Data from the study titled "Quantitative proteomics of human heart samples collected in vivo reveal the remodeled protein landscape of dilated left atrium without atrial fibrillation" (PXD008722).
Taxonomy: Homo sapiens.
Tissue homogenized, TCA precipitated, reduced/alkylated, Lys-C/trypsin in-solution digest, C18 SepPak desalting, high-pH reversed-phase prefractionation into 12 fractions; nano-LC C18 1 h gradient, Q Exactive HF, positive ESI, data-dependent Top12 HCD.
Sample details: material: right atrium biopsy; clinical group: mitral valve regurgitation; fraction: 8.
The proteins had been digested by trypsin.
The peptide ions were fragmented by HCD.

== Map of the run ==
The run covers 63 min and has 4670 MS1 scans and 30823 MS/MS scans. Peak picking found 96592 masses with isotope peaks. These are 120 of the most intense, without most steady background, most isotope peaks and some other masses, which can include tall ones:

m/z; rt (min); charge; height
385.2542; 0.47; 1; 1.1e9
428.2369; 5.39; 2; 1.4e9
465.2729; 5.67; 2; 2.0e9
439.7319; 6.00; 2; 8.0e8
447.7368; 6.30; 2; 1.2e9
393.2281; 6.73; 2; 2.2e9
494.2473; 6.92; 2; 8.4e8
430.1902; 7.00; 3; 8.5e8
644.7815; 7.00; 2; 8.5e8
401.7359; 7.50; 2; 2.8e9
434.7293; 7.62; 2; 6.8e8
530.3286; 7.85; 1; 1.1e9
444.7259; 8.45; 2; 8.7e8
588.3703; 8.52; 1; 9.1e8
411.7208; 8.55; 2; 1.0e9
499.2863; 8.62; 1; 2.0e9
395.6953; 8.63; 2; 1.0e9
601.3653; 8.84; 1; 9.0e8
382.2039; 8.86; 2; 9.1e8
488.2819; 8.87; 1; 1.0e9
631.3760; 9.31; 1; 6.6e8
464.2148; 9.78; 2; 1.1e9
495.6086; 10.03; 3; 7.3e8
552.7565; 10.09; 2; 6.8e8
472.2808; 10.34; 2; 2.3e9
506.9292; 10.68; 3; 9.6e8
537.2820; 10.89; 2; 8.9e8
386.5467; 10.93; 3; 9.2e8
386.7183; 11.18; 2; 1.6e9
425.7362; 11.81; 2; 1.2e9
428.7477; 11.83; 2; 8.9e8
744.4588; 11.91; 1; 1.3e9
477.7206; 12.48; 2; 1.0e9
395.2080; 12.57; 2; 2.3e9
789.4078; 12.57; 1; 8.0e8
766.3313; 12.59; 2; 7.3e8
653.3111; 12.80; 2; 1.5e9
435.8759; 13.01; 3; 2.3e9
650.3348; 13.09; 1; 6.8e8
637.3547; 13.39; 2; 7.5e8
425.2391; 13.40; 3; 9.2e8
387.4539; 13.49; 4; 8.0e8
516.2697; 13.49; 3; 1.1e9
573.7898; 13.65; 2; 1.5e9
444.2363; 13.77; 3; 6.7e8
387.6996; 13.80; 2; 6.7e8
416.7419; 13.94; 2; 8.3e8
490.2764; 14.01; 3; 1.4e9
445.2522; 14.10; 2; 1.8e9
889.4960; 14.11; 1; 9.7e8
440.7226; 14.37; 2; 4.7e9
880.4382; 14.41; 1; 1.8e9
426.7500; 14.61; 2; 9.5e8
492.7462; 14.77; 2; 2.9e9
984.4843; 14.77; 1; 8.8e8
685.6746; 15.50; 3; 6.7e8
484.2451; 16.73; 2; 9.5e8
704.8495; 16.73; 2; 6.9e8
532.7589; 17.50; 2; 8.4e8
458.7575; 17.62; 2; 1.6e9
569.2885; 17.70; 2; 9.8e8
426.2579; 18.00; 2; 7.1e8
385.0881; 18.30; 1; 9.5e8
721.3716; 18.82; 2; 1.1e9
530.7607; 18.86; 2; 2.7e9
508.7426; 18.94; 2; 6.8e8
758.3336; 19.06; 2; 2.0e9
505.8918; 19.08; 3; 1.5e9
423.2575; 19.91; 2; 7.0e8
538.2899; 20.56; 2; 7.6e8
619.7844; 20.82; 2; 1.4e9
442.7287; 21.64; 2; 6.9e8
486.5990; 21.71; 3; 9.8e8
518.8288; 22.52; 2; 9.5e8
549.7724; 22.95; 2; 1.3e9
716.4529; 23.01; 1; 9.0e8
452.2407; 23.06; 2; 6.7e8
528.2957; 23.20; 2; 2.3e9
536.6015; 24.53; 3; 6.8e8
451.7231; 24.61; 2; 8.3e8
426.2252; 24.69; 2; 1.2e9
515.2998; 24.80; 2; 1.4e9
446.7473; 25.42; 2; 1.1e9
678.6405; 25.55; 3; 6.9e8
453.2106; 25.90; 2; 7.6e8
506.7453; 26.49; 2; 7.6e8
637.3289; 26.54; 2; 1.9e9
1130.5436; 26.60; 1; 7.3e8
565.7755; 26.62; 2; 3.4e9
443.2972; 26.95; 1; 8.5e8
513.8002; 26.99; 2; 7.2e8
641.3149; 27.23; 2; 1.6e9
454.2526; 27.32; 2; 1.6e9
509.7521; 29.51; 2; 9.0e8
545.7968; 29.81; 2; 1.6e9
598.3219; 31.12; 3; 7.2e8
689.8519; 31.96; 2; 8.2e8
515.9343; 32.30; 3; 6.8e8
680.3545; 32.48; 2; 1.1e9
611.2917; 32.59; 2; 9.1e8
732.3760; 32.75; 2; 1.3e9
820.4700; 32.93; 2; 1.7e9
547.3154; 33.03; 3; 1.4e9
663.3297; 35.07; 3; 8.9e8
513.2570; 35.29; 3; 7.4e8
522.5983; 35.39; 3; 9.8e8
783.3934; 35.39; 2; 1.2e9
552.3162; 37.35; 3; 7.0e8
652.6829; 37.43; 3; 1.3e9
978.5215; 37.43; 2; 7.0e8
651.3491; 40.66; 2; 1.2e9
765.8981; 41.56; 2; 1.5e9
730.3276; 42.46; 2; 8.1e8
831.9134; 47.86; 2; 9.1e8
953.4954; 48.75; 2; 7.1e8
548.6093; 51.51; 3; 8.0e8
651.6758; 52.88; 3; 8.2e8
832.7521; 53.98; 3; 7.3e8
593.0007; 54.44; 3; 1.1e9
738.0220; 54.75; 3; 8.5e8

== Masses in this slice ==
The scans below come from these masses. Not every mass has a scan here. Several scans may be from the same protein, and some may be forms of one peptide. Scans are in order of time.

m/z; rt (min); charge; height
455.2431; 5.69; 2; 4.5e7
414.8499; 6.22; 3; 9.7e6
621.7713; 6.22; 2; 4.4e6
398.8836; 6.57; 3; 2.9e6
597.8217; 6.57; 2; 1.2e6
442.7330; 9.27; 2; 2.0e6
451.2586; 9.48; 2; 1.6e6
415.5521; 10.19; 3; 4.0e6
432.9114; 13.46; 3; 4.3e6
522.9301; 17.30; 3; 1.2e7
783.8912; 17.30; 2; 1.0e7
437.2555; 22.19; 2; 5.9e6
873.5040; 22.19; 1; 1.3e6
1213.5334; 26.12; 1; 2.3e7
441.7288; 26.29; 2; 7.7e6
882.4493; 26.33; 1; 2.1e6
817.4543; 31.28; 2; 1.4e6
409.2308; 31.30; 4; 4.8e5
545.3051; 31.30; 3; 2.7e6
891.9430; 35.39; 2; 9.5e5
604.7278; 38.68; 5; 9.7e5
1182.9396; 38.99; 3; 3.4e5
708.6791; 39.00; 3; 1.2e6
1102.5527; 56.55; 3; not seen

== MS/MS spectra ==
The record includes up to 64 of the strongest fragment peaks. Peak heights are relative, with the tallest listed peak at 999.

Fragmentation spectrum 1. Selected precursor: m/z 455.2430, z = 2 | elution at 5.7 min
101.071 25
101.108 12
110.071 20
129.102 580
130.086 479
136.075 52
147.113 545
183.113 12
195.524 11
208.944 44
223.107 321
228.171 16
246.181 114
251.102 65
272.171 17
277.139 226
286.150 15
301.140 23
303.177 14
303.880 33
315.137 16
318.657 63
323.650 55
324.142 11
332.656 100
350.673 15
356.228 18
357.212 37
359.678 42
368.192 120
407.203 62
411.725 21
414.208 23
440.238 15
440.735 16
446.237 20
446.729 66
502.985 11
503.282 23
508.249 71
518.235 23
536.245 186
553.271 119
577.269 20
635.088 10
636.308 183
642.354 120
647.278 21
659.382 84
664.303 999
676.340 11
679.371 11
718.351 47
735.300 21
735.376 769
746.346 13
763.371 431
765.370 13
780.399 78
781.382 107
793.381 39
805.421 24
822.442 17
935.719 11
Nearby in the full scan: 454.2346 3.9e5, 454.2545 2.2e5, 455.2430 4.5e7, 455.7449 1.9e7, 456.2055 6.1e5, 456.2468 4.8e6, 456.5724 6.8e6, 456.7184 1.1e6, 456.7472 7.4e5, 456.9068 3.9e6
Best match: SYREQVK, probability 99%
From: Insulin-like growth factor-binding protein 5 (IGFBP5, P24593)
Peak annotations: Imm-Q (101.07), Imm-K (101.11), y1-H2O (129.10), y1-NH3 (130.09), Imm-Y (136.08), y1 (147.11), a2 (223.11), y2-H2O (228.17), y2 (246.18), b2 (251.10), internal RE (286.15), b5-H2O²⁺ (323.65), b5-NH3²⁺ (324.14), b5²⁺ (332.66), y3-H2O (356.23), y3-NH3 (357.21), b3 (407.20), y6²⁺ (411.73), internal REQ (414.21), prec-H2O²⁺ (446.24), prec-NH3²⁺ (446.73), y4 (503.28), a4 (508.25), b4-H2O (518.24), b4 (536.25), internal YREQ (577.27), a5 (636.31), y5-NH3 (642.35), b5-NH3 (647.28), y5 (659.38), b5 (664.30), a6 (735.38), b6-NH3 (746.35), b6 (763.37), y6-NH3 (805.42), y6 (822.44)

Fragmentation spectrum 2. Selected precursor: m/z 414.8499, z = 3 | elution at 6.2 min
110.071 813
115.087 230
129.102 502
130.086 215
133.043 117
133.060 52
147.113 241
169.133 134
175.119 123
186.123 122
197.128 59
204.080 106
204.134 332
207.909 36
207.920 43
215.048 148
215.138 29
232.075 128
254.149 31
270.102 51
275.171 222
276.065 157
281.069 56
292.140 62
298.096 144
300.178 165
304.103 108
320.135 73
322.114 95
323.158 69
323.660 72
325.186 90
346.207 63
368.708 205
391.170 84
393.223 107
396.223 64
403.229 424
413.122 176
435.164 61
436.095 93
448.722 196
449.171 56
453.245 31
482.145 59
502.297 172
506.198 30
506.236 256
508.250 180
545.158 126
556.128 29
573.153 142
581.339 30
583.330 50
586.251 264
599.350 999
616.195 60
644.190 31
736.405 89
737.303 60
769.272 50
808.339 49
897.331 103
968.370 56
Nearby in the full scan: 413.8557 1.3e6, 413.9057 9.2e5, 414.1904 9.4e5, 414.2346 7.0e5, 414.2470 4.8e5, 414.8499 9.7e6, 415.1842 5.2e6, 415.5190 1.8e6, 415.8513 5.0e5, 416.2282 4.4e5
Best match: AC[+57.0215]DC[+57.0215]HPVGAAGK, probability 99%
From: Netrin-1 (NTN1, O95631) (or a close relative)
Peak annotations: Imm-H (110.07), y1-H2O (129.10), y1-NH3 (130.09), Imm-C(cam) (133.04), y1 (147.11), internal PV-CO (169.13), y2-H2O (186.12), internal PV (197.13), a2 (204.08), y2 (204.13), b2 (232.08), internal PVG (254.15), internal C[+57.0215]H-CO (270.10), y3 (275.17), internal C[+57.0215]D (276.07), internal C[+57.0215]H (298.10), y7²⁺ (300.18), internal PVGA (325.19), y4 (346.21), y8²⁺ (368.71), y11³⁺ (391.17), internal PVGAA (396.22), y5 (403.23), internal DC[+57.0215]H (413.12), internal C[+57.0215]DC[+57.0215] (436.10), y9²⁺ (448.72), b8²⁺ (449.17), internal PVGAAG (453.25), y6 (502.30), y10²⁺ (506.24), internal C[+57.0215]DC[+57.0215]H (573.15), y11²⁺ (586.25), y7 (599.35), a5 (616.20), b5 (644.19), y8 (736.41), b8 (897.33), b9 (968.37)

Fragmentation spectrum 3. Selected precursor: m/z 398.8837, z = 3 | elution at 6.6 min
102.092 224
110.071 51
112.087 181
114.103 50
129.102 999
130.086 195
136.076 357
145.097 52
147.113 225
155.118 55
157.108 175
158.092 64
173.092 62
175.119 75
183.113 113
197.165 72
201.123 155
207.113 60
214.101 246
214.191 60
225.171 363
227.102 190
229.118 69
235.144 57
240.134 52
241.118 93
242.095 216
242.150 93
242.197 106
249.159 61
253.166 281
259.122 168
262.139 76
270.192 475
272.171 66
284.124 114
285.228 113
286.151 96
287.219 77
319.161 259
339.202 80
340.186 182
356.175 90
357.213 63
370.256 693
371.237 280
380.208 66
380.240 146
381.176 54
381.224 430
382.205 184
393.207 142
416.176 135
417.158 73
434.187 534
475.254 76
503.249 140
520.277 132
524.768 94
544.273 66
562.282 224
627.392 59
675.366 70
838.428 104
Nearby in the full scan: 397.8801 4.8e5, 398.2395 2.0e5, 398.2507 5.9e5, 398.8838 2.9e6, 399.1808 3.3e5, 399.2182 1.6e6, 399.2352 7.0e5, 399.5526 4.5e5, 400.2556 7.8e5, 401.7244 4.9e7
Best match: KEVYIKN[+0.9840]GDK, probability 99%
From: Complement factor B (CFB, P00751)
Peak annotations: y1-H2O (129.10), y1-NH3 (130.09), Imm-Y (136.08), y1 (147.11), b2-H2O (240.13), b2-NH3 (241.12), y2 (262.14), y3 (319.16), b3-H2O (339.20), b3-NH3 (340.19), b3 (357.21), prec-NH3³⁺ (393.21), y4-H2O (416.18), y4-NH3 (417.16), y4 (434.19), b4-NH3 (503.25), b4 (520.28), b9²⁺ (524.77), y5-H2O (544.27), y5 (562.28), y6 (675.37), y7 (838.43)

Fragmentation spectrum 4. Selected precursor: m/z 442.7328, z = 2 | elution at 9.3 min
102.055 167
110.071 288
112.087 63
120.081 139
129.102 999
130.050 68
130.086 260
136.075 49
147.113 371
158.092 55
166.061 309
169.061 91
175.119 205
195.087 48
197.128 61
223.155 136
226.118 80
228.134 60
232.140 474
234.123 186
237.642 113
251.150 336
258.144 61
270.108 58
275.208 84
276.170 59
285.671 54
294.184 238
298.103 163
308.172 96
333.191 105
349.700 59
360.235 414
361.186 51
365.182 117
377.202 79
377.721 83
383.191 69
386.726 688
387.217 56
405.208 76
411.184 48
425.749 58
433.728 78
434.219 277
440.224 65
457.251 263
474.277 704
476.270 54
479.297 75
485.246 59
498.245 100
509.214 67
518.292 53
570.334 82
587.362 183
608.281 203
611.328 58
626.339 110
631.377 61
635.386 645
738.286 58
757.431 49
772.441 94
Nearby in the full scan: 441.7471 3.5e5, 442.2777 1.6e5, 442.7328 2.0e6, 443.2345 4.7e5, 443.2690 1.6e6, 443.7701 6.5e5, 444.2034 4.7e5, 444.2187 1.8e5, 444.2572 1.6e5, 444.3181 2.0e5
Best match: [-17.0265]-QGELNKGR, probability 99%
From: Acyl-coenzyme A thioesterase 9, mitochondrial (ACOT9, Q9Y305)
Peak annotations: Imm-E (102.06), Imm-R-NH3 (112.09), y1-NH3 (158.09), b2 (169.06), y1 (175.12), y2 (232.14), y4²⁺ (237.64), a3 (270.11), y5-NH3²⁺ (285.67), y5²⁺ (294.18), b3 (298.10), y6-H2O²⁺ (349.70), y3 (360.24), a4 (383.19), y7²⁺ (387.22), b4 (411.18), prec-H2O²⁺ (433.73), prec-NH3²⁺ (434.22), y4-NH3 (457.25), y4 (474.28), y5-NH3 (570.33), y5 (587.36)
Another precursor seems to contribute: IHGVGFKK [z=2] - y1 (147.11), b2 (251.15), y2 (275.21), b3 (308.17), y4 (479.30), b6 (611.33), y6 (635.39), y7 (772.44)

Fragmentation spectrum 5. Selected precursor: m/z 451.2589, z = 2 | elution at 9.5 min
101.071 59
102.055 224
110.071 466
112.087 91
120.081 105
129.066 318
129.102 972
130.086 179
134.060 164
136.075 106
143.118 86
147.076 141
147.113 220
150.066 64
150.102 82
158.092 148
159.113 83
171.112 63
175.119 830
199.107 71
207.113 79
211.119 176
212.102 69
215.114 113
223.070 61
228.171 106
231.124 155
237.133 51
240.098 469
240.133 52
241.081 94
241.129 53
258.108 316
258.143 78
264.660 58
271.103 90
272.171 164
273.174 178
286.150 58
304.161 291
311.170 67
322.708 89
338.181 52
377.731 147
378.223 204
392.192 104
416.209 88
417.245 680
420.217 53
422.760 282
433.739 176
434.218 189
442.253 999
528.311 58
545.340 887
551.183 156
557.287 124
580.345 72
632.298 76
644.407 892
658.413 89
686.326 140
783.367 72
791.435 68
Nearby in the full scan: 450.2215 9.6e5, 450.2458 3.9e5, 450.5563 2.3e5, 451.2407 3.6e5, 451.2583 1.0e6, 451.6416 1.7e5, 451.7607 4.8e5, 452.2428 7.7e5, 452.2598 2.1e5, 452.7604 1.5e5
Best match: EQVKIER, probability 99%
From: Insulin-like growth factor-binding protein 5 (IGFBP5, P24593)
Peak annotations: Imm-Q (101.07), a1 (102.06), Imm-R-NH3 (112.09), y1-NH3 (158.09), y1 (175.12), internal VK (228.17), b2-H2O (240.10), b2-NH3 (241.08), b2 (258.11), y4-NH3²⁺ (264.66), y4²⁺ (273.17), y2-H2O (286.15), y2 (304.16), y5²⁺ (322.71), y6-H2O²⁺ (377.73), y6-NH3²⁺ (378.22), y3 (417.25), prec-H2O²⁺ (442.25), y4-NH3 (528.31), y4 (545.34), b5-H2O (580.35), y5 (644.41)

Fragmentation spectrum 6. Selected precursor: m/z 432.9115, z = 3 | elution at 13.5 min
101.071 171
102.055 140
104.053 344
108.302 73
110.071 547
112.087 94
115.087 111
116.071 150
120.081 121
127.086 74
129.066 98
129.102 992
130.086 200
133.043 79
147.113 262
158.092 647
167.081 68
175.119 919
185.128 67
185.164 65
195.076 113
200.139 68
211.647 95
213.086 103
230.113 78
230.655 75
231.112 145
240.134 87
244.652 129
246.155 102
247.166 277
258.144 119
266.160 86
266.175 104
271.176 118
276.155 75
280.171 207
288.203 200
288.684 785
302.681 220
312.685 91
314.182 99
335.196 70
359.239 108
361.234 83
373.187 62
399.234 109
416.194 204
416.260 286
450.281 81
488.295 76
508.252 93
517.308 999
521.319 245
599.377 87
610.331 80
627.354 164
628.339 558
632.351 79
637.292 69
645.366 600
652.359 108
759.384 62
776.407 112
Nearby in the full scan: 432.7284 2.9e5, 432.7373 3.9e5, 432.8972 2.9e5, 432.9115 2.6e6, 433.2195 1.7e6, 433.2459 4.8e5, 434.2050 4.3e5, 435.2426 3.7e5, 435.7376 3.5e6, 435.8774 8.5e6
Best match: HKLAAMQTQLR, probability 99%
From: Rab-interacting lysosomal protein (RILP, Q96NA2)
Peak annotations: Imm-Q (101.07), Imm-M (104.05), Imm-H (110.07), Imm-R-NH3 (112.09), y1-NH3 (158.09), y1 (175.12), internal LA (185.13), internal QT (230.11), b2 (266.16), y2-NH3 (271.18), y2 (288.20), y5-H2O²⁺ (314.18), b3-H2O (361.23), y3-NH3 (399.23), y3 (416.26), b4 (450.28), y4 (517.31), b5 (521.32), y5-H2O (627.35), y5-NH3 (628.34), y5 (645.37), b6 (652.36), y6-NH3 (759.38), y6 (776.41)

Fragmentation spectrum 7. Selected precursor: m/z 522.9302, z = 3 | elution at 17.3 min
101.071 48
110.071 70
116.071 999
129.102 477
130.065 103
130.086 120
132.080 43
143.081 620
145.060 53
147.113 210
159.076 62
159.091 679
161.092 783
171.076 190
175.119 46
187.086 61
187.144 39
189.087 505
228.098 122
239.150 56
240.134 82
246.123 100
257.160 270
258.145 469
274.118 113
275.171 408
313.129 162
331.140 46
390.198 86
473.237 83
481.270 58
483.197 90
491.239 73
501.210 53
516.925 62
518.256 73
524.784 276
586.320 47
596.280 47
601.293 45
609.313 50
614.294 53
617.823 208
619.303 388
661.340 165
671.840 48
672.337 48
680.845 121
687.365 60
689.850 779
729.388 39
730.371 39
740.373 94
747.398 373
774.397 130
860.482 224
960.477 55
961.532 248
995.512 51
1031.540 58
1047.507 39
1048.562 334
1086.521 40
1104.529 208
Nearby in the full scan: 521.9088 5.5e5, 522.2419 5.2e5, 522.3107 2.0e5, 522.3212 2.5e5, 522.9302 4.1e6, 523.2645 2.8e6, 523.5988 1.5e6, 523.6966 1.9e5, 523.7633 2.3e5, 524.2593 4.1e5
Best match: STGSWSTLKTQDQK, probability 99%
From: Complement factor B (CFB, P00751)
Peak annotations: Imm-Q (101.07), y1-H2O (129.10), y1-NH3 (130.09), internal GS (145.06), y1 (147.11), internal TG (159.08), Imm-W (159.09), a2 (161.09), b2-H2O (171.08), y3-NH3²⁺ (187.09), b2 (189.09), b3-H2O (228.10), internal SW-CO (246.12), y2-H2O (257.16), y2-NH3 (258.15), internal SW (274.12), y2 (275.17), internal GSW-H2O (313.13), internal GSW (331.14), y3 (390.20), internal KTQD (473.24), y8²⁺ (481.27), b5-H2O (501.21), prec-H2O³⁺ (516.93), y4 (518.26), y9²⁺ (524.78), y5-H2O (601.29), y10-NH3²⁺ (609.31), y10²⁺ (617.82), y5 (619.30), y11²⁺ (661.34), y12-H2O²⁺ (680.85), y12²⁺ (689.85), y6-H2O (729.39), y6-NH3 (730.37), y13²⁺ (740.37), y6 (747.40), y7 (860.48), y8 (961.53), y9-NH3 (1031.54), y9 (1048.56)

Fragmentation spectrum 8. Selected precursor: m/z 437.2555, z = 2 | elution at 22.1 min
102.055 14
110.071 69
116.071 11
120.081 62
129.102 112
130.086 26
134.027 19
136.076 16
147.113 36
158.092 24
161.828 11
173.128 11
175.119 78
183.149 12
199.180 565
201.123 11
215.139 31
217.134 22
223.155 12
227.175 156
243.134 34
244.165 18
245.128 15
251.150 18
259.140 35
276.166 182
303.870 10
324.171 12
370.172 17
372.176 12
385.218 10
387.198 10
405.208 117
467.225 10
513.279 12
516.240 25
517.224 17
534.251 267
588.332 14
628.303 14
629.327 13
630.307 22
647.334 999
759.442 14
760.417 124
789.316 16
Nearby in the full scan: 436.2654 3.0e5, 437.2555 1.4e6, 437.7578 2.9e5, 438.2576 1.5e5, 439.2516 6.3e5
Best match: LIIEETR, probability 99%
From: Rho guanine nucleotide exchange factor 6 (ARHGEF6, Q15052)
Peak annotations: Imm-E (102.06), y1-NH3 (158.09), y1 (175.12), a2 (199.18), internal IE-CO (215.14), b2 (227.18), internal IE (243.13), y2-NH3 (259.14), y2 (276.17), y5²⁺ (324.17), internal IEE (372.18), y3-H2O (387.20), y3 (405.21), y4-H2O (516.24), y4-NH3 (517.22), y4 (534.25), y5-H2O (629.33), y5-NH3 (630.31), y5 (647.33), y6 (760.42)

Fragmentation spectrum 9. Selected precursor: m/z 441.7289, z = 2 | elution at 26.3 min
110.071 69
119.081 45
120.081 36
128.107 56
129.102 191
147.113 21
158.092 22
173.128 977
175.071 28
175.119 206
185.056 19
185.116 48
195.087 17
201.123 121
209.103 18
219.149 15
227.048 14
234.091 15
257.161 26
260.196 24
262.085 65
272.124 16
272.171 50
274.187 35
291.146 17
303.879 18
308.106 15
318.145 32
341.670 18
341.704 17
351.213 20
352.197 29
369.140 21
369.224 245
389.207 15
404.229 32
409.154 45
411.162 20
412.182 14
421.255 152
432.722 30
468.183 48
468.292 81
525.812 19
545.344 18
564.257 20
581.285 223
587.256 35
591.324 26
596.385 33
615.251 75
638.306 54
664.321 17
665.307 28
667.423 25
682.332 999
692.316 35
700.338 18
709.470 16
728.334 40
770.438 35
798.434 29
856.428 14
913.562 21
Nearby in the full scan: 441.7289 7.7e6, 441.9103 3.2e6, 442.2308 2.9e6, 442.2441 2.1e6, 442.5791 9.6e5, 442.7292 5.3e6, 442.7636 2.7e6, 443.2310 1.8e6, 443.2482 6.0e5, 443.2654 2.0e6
Best match: SITC[+57.0215]FVR, probability 99%
From: Isoform 4 of Putative protein PTGES3L (PTGES3L, E9PB15-2) (or a close relative)
Peak annotations: Imm-F (120.08), y1-NH3 (158.09), a2 (173.13), y1 (175.12), b2 (201.12), internal TC[+57.0215]-CO (234.09), y2-NH3 (257.16), internal TC[+57.0215] (262.09), y2 (274.19), y4²⁺ (291.15), internal C[+57.0215]F (308.11), y5²⁺ (341.67), y6-H2O²⁺ (389.21), y3-NH3 (404.23), internal TC[+57.0215]F (409.15), y3 (421.26), prec-H2O²⁺ (432.72), y4-NH3 (564.26), y4 (581.29), y5-H2O (664.32), y5-NH3 (665.31), y5 (682.33)

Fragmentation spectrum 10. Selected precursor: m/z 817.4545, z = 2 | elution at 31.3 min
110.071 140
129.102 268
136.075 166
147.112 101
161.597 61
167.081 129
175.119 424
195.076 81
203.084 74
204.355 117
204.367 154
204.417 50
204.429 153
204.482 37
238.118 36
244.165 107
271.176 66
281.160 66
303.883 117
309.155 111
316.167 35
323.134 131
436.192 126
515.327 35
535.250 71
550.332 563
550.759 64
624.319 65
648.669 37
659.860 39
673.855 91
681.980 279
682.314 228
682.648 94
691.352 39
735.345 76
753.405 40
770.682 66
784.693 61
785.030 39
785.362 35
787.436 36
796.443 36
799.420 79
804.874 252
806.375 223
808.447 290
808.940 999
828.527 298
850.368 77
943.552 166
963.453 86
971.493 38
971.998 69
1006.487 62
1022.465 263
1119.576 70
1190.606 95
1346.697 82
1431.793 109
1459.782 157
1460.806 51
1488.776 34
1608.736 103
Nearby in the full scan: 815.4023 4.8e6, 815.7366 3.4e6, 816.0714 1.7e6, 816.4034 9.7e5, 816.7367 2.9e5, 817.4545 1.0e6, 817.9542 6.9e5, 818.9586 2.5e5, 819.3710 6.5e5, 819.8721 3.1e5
Best match: KYQDRDSLIAGVIR, probability 99%
From: TBC1 domain family member 17 (TBC1D17, Q9HA65)
Peak annotations: Imm-Y (136.08), y1 (175.12), y2-NH3 (271.18), y5 (515.33), b4 (535.25), y10²⁺ (550.33), b11²⁺ (624.32), b12²⁺ (673.86), b5 (691.35), y13²⁺ (753.41), b6 (806.38), prec-H2O²⁺ (808.45), prec-NH3²⁺ (808.94), y8 (828.53), y9 (943.55), b8 (1006.49), b9 (1119.58), b10 (1190.61), b12 (1346.70), a13 (1431.79), b13 (1459.78), y13-NH3 (1488.78)

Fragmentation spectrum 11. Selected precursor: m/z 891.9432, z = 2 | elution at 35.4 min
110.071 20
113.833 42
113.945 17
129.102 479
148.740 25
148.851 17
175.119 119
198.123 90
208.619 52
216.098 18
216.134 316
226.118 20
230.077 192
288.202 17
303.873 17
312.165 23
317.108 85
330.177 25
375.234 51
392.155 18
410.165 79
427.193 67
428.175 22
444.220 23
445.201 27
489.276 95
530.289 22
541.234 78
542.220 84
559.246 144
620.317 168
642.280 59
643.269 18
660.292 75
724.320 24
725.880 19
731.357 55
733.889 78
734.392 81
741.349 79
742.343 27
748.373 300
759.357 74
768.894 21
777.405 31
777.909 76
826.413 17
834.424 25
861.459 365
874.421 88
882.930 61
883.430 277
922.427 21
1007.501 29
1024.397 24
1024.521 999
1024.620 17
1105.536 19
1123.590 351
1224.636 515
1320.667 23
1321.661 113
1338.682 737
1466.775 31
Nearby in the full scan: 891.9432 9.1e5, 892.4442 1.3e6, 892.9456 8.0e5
Best match: DNSKNSLYLQMNSLR, probability 99%
From: Immunoglobulin heavy variable 3-43D (IGHV3-43D, P0DP04) (or a close relative)
Peak annotations: y1 (175.12), internal SK-H2O (198.12), internal SK (216.13), b2 (230.08), y2 (288.20), internal NSK-H2O (312.17), b3 (317.11), internal NSK (330.18), y3 (375.23), b4-H2O (427.19), b4-NH3 (428.18), internal NSKN (444.22), b4 (445.20), y4 (489.28), b5-H2O (541.23), b5-NH3 (542.22), b5 (559.25), y5 (620.32), y12²⁺ (733.89), y12²⁺ M+1 (734.39), b7-H2O (741.35), b7-NH3 (742.34), y6 (748.37), b7 (759.36), y13-NH3²⁺ (768.89), y13²⁺ (777.41), y14²⁺ (834.42), y7 (861.46), prec-H2O²⁺ (882.93), prec-NH3²⁺ (883.43), b8 (922.43), y8-NH3 (1007.50), y8 (1024.52), y10 (1224.64), y11-H2O (1320.67), y11-NH3 (1321.66), y11 (1338.68), y12 (1466.78)

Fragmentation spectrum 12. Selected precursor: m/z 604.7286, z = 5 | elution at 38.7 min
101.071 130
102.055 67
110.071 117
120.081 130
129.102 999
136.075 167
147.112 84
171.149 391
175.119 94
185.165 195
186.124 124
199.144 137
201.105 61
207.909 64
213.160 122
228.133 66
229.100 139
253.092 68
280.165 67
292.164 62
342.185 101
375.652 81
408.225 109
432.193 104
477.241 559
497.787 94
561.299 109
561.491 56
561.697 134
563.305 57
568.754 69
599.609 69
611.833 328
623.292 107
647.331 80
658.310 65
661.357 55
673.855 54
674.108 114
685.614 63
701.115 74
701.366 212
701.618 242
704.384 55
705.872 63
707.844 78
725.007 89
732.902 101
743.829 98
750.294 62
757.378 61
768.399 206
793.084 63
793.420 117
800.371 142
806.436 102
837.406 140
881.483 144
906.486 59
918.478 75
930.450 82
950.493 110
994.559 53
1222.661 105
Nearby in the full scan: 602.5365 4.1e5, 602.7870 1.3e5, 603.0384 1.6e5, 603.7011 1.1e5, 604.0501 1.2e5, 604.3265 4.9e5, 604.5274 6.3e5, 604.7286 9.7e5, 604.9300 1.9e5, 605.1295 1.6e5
Best match: VVQGKEPAHLM[+15.9949]SLFGGKPMIIYKGGTSR via the M+2 peak, probability 90%; alternatively VVQGKEP[+15.9949]AHLMSLFGGKPMIIYKGGTSR via the M+2 peak, probability 5%
Same sequence; the site is what is uncertain.
From: Gelsolin (GSN, P06396)
Peak annotations for the first candidate: Imm-Q (101.07), Imm-E (102.06), Imm-H (110.07), Imm-F (120.08), Imm-Y (136.08), a2 (171.15), y1 (175.12), b2 (199.14), internal PMI (342.19), y11³⁺ (408.23), y5 (477.24), y9²⁺ (497.79), y10²⁺ (563.31), y11²⁺ (611.83), b12²⁺ (647.33), y13²⁺ (704.38), y14²⁺ (732.90), y7 (768.40), y22³⁺ (793.08), y22³⁺ M+1 (793.42), y15²⁺ (806.44), y8 (881.48), y17²⁺ (906.49), y9 (994.56), y11 (1222.66)

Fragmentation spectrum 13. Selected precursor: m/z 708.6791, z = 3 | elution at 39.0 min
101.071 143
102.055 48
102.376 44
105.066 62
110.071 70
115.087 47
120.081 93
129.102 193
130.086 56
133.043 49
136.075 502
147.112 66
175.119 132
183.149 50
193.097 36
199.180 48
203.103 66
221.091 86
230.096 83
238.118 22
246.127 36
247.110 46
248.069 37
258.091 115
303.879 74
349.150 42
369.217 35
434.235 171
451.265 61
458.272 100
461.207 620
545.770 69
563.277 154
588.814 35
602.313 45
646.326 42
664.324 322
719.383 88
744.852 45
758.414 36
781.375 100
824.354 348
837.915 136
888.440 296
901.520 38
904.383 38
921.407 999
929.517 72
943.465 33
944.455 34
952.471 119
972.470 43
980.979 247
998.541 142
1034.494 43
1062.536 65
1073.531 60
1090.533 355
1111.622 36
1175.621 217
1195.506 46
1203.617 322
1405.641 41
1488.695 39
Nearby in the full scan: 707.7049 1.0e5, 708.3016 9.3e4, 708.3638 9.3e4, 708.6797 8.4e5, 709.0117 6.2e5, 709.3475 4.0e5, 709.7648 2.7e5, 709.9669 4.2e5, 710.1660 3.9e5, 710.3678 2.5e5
Best match: no reliable match

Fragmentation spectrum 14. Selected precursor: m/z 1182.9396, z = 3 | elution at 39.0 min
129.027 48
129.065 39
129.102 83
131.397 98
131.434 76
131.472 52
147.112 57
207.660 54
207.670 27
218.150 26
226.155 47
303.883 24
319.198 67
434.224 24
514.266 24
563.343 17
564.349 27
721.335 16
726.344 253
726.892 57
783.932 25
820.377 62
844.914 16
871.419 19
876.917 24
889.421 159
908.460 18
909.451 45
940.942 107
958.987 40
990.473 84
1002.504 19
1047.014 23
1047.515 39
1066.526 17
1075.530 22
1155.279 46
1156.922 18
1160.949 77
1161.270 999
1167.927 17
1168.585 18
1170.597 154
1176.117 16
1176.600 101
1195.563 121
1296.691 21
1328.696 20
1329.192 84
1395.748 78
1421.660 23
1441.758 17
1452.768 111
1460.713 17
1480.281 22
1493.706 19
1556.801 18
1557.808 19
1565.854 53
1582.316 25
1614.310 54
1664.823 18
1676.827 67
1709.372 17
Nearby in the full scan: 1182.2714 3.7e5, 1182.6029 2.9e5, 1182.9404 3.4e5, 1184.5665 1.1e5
Best match: ARVHVSEEGTEPEAM[+15.9949]LQVLGPKPALPAGTEDTAK via the M+2 peak, probability 98%
From: Gelsolin (GSN, P06396)
Peak annotations: y1-H2O (129.10), y1 (147.11), y2 (218.15), y3 (319.20), y4 (434.22), b5 (563.34), b5 M+1 (564.35), y7 (721.34), y15²⁺ (726.89), b15²⁺ (820.38), y9-H2O (871.42), b16²⁺ (876.92), y9 (889.42), b8 (908.46), b17²⁺ (940.94), b18²⁺ (990.47), y10 (1002.50), b19²⁺ (1047.01), b19²⁺ M+1 (1047.52), b10 (1066.53), b20²⁺ (1075.53), y12 (1170.60), prec-NH3³⁺ (1176.60), b11 (1195.56), b25²⁺ (1328.70), b25²⁺ M+1 (1329.19), y14 (1395.75), b13 (1421.66), y15 (1452.77), y16 (1565.85)

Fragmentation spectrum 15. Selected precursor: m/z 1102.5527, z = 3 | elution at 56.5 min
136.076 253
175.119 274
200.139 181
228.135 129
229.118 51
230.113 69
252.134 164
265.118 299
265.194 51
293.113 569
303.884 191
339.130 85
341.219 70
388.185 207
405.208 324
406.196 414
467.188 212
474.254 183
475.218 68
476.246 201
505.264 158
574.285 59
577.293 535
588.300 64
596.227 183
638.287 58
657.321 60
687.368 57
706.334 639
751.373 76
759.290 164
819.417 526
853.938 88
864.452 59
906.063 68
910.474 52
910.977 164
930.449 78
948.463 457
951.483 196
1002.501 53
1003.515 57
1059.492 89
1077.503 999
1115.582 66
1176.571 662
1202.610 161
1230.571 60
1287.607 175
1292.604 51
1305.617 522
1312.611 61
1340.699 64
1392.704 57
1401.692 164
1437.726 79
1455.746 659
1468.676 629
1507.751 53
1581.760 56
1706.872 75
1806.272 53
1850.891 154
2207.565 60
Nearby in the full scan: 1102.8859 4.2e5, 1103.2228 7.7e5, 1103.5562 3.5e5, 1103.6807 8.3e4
Best match: EYLVSLINAHSLDPATLYEVEELETATER, probability 99%
From: E3 ubiquitin-protein ligase RNF31 (RNF31, Q96EP0)
Peak annotations: Imm-Y (136.08), y1 (175.12), internal IN-CO (200.14), internal IN (228.14), internal LD (229.12), y4-NH3²⁺ (230.11), a2 (265.12), b2 (293.11), internal LIN (341.22), b3-H2O (388.19), y3 (405.21), b3 (406.20), y4 (476.25), b4 (505.26), b5-H2O (574.29), y5 (577.29), b6-H2O (687.37), y6 (706.33), y7 (819.42), b16-H2O²⁺ (853.94), b17-H2O²⁺ (910.47), b17-NH3²⁺ (910.98), y8-H2O (930.45), y8 (948.46), y9-H2O (1059.49), y9 (1077.50), y10 (1176.57), y11-H2O (1287.61), y11 (1305.62), b13-H2O (1437.73), b13 (1455.75), y12 (1468.68), y13 (1581.76), b16-H2O (1706.87), y16 (1850.89)

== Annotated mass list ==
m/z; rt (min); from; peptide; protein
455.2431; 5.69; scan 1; SYREQVK; IGFBP5
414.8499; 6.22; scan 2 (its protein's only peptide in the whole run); AC[+57.0215]DC[+57.0215]HPVGAAGK; NTN1 (or a close relative) (rests on one peptide)
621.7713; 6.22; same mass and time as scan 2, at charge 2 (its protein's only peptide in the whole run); AC[+57.0215]DC[+57.0215]HPVGAAGK; NTN1 (or a close relative) (rests on one peptide)
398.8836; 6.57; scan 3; KEVYIKN[+0.9840]GDK; CFB
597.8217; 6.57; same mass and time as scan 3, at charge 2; KEVYIKN[+0.9840]GDK; CFB
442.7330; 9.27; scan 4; [-17.0265]-QGELNKGR; ACOT9
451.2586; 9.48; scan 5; EQVKIER; IGFBP5
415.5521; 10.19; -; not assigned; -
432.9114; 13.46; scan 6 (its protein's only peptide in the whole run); HKLAAMQTQLR; RILP (rests on one peptide)
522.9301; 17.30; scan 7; STGSWSTLKTQDQK; CFB
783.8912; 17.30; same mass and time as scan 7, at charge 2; STGSWSTLKTQDQK; CFB
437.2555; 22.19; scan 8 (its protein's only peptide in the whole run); LIIEETR; ARHGEF6 (rests on one peptide)
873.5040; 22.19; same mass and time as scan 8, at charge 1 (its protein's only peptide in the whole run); LIIEETR; ARHGEF6 (rests on one peptide)
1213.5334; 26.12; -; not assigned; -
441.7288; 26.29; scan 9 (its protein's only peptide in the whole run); SITC[+57.0215]FVR; PTGES3L (or a close relative) (rests on one peptide)
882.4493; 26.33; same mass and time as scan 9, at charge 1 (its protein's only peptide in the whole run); SITC[+57.0215]FVR; PTGES3L (or a close relative) (rests on one peptide)
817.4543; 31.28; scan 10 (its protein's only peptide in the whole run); KYQDRDSLIAGVIR; TBC1D17 (rests on one peptide)
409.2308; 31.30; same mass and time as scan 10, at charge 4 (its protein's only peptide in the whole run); KYQDRDSLIAGVIR; TBC1D17 (rests on one peptide)
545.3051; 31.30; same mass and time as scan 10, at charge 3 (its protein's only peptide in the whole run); KYQDRDSLIAGVIR; TBC1D17 (rests on one peptide)
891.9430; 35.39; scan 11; DNSKNSLYLQMNSLR; IGHV3-43D (or a close relative)
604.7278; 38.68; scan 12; VVQGKEPAHLM[+15.9949]SLFGGKPMIIYKGGTSR via the M+2 peak (site uncertain); GSN
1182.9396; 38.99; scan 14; ARVHVSEEGTEPEAM[+15.9949]LQVLGPKPALPAGTEDTAK via the M+2 peak; GSN
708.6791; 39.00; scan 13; not assigned; -
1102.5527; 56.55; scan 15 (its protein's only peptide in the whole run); EYLVSLINAHSLDPATLYEVEELETATER; RNF31 (rests on one peptide)

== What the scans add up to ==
- Scans 1 and 5: 2 peptides of Insulin-like growth factor-binding protein 5 (IGFBP5, P24593). These scans cover residues 105-114 of its 272 residues.
- Scans 3 and 7: 2 peptides of Complement factor B (CFB, P00751). These scans cover residues 78-91 and 643-652 of its 764 residues.
- Scans 12 and 14: 2 peptides of Gelsolin (GSN, P06396). These scans cover residues 256-289 and 526-553 of its 782 residues.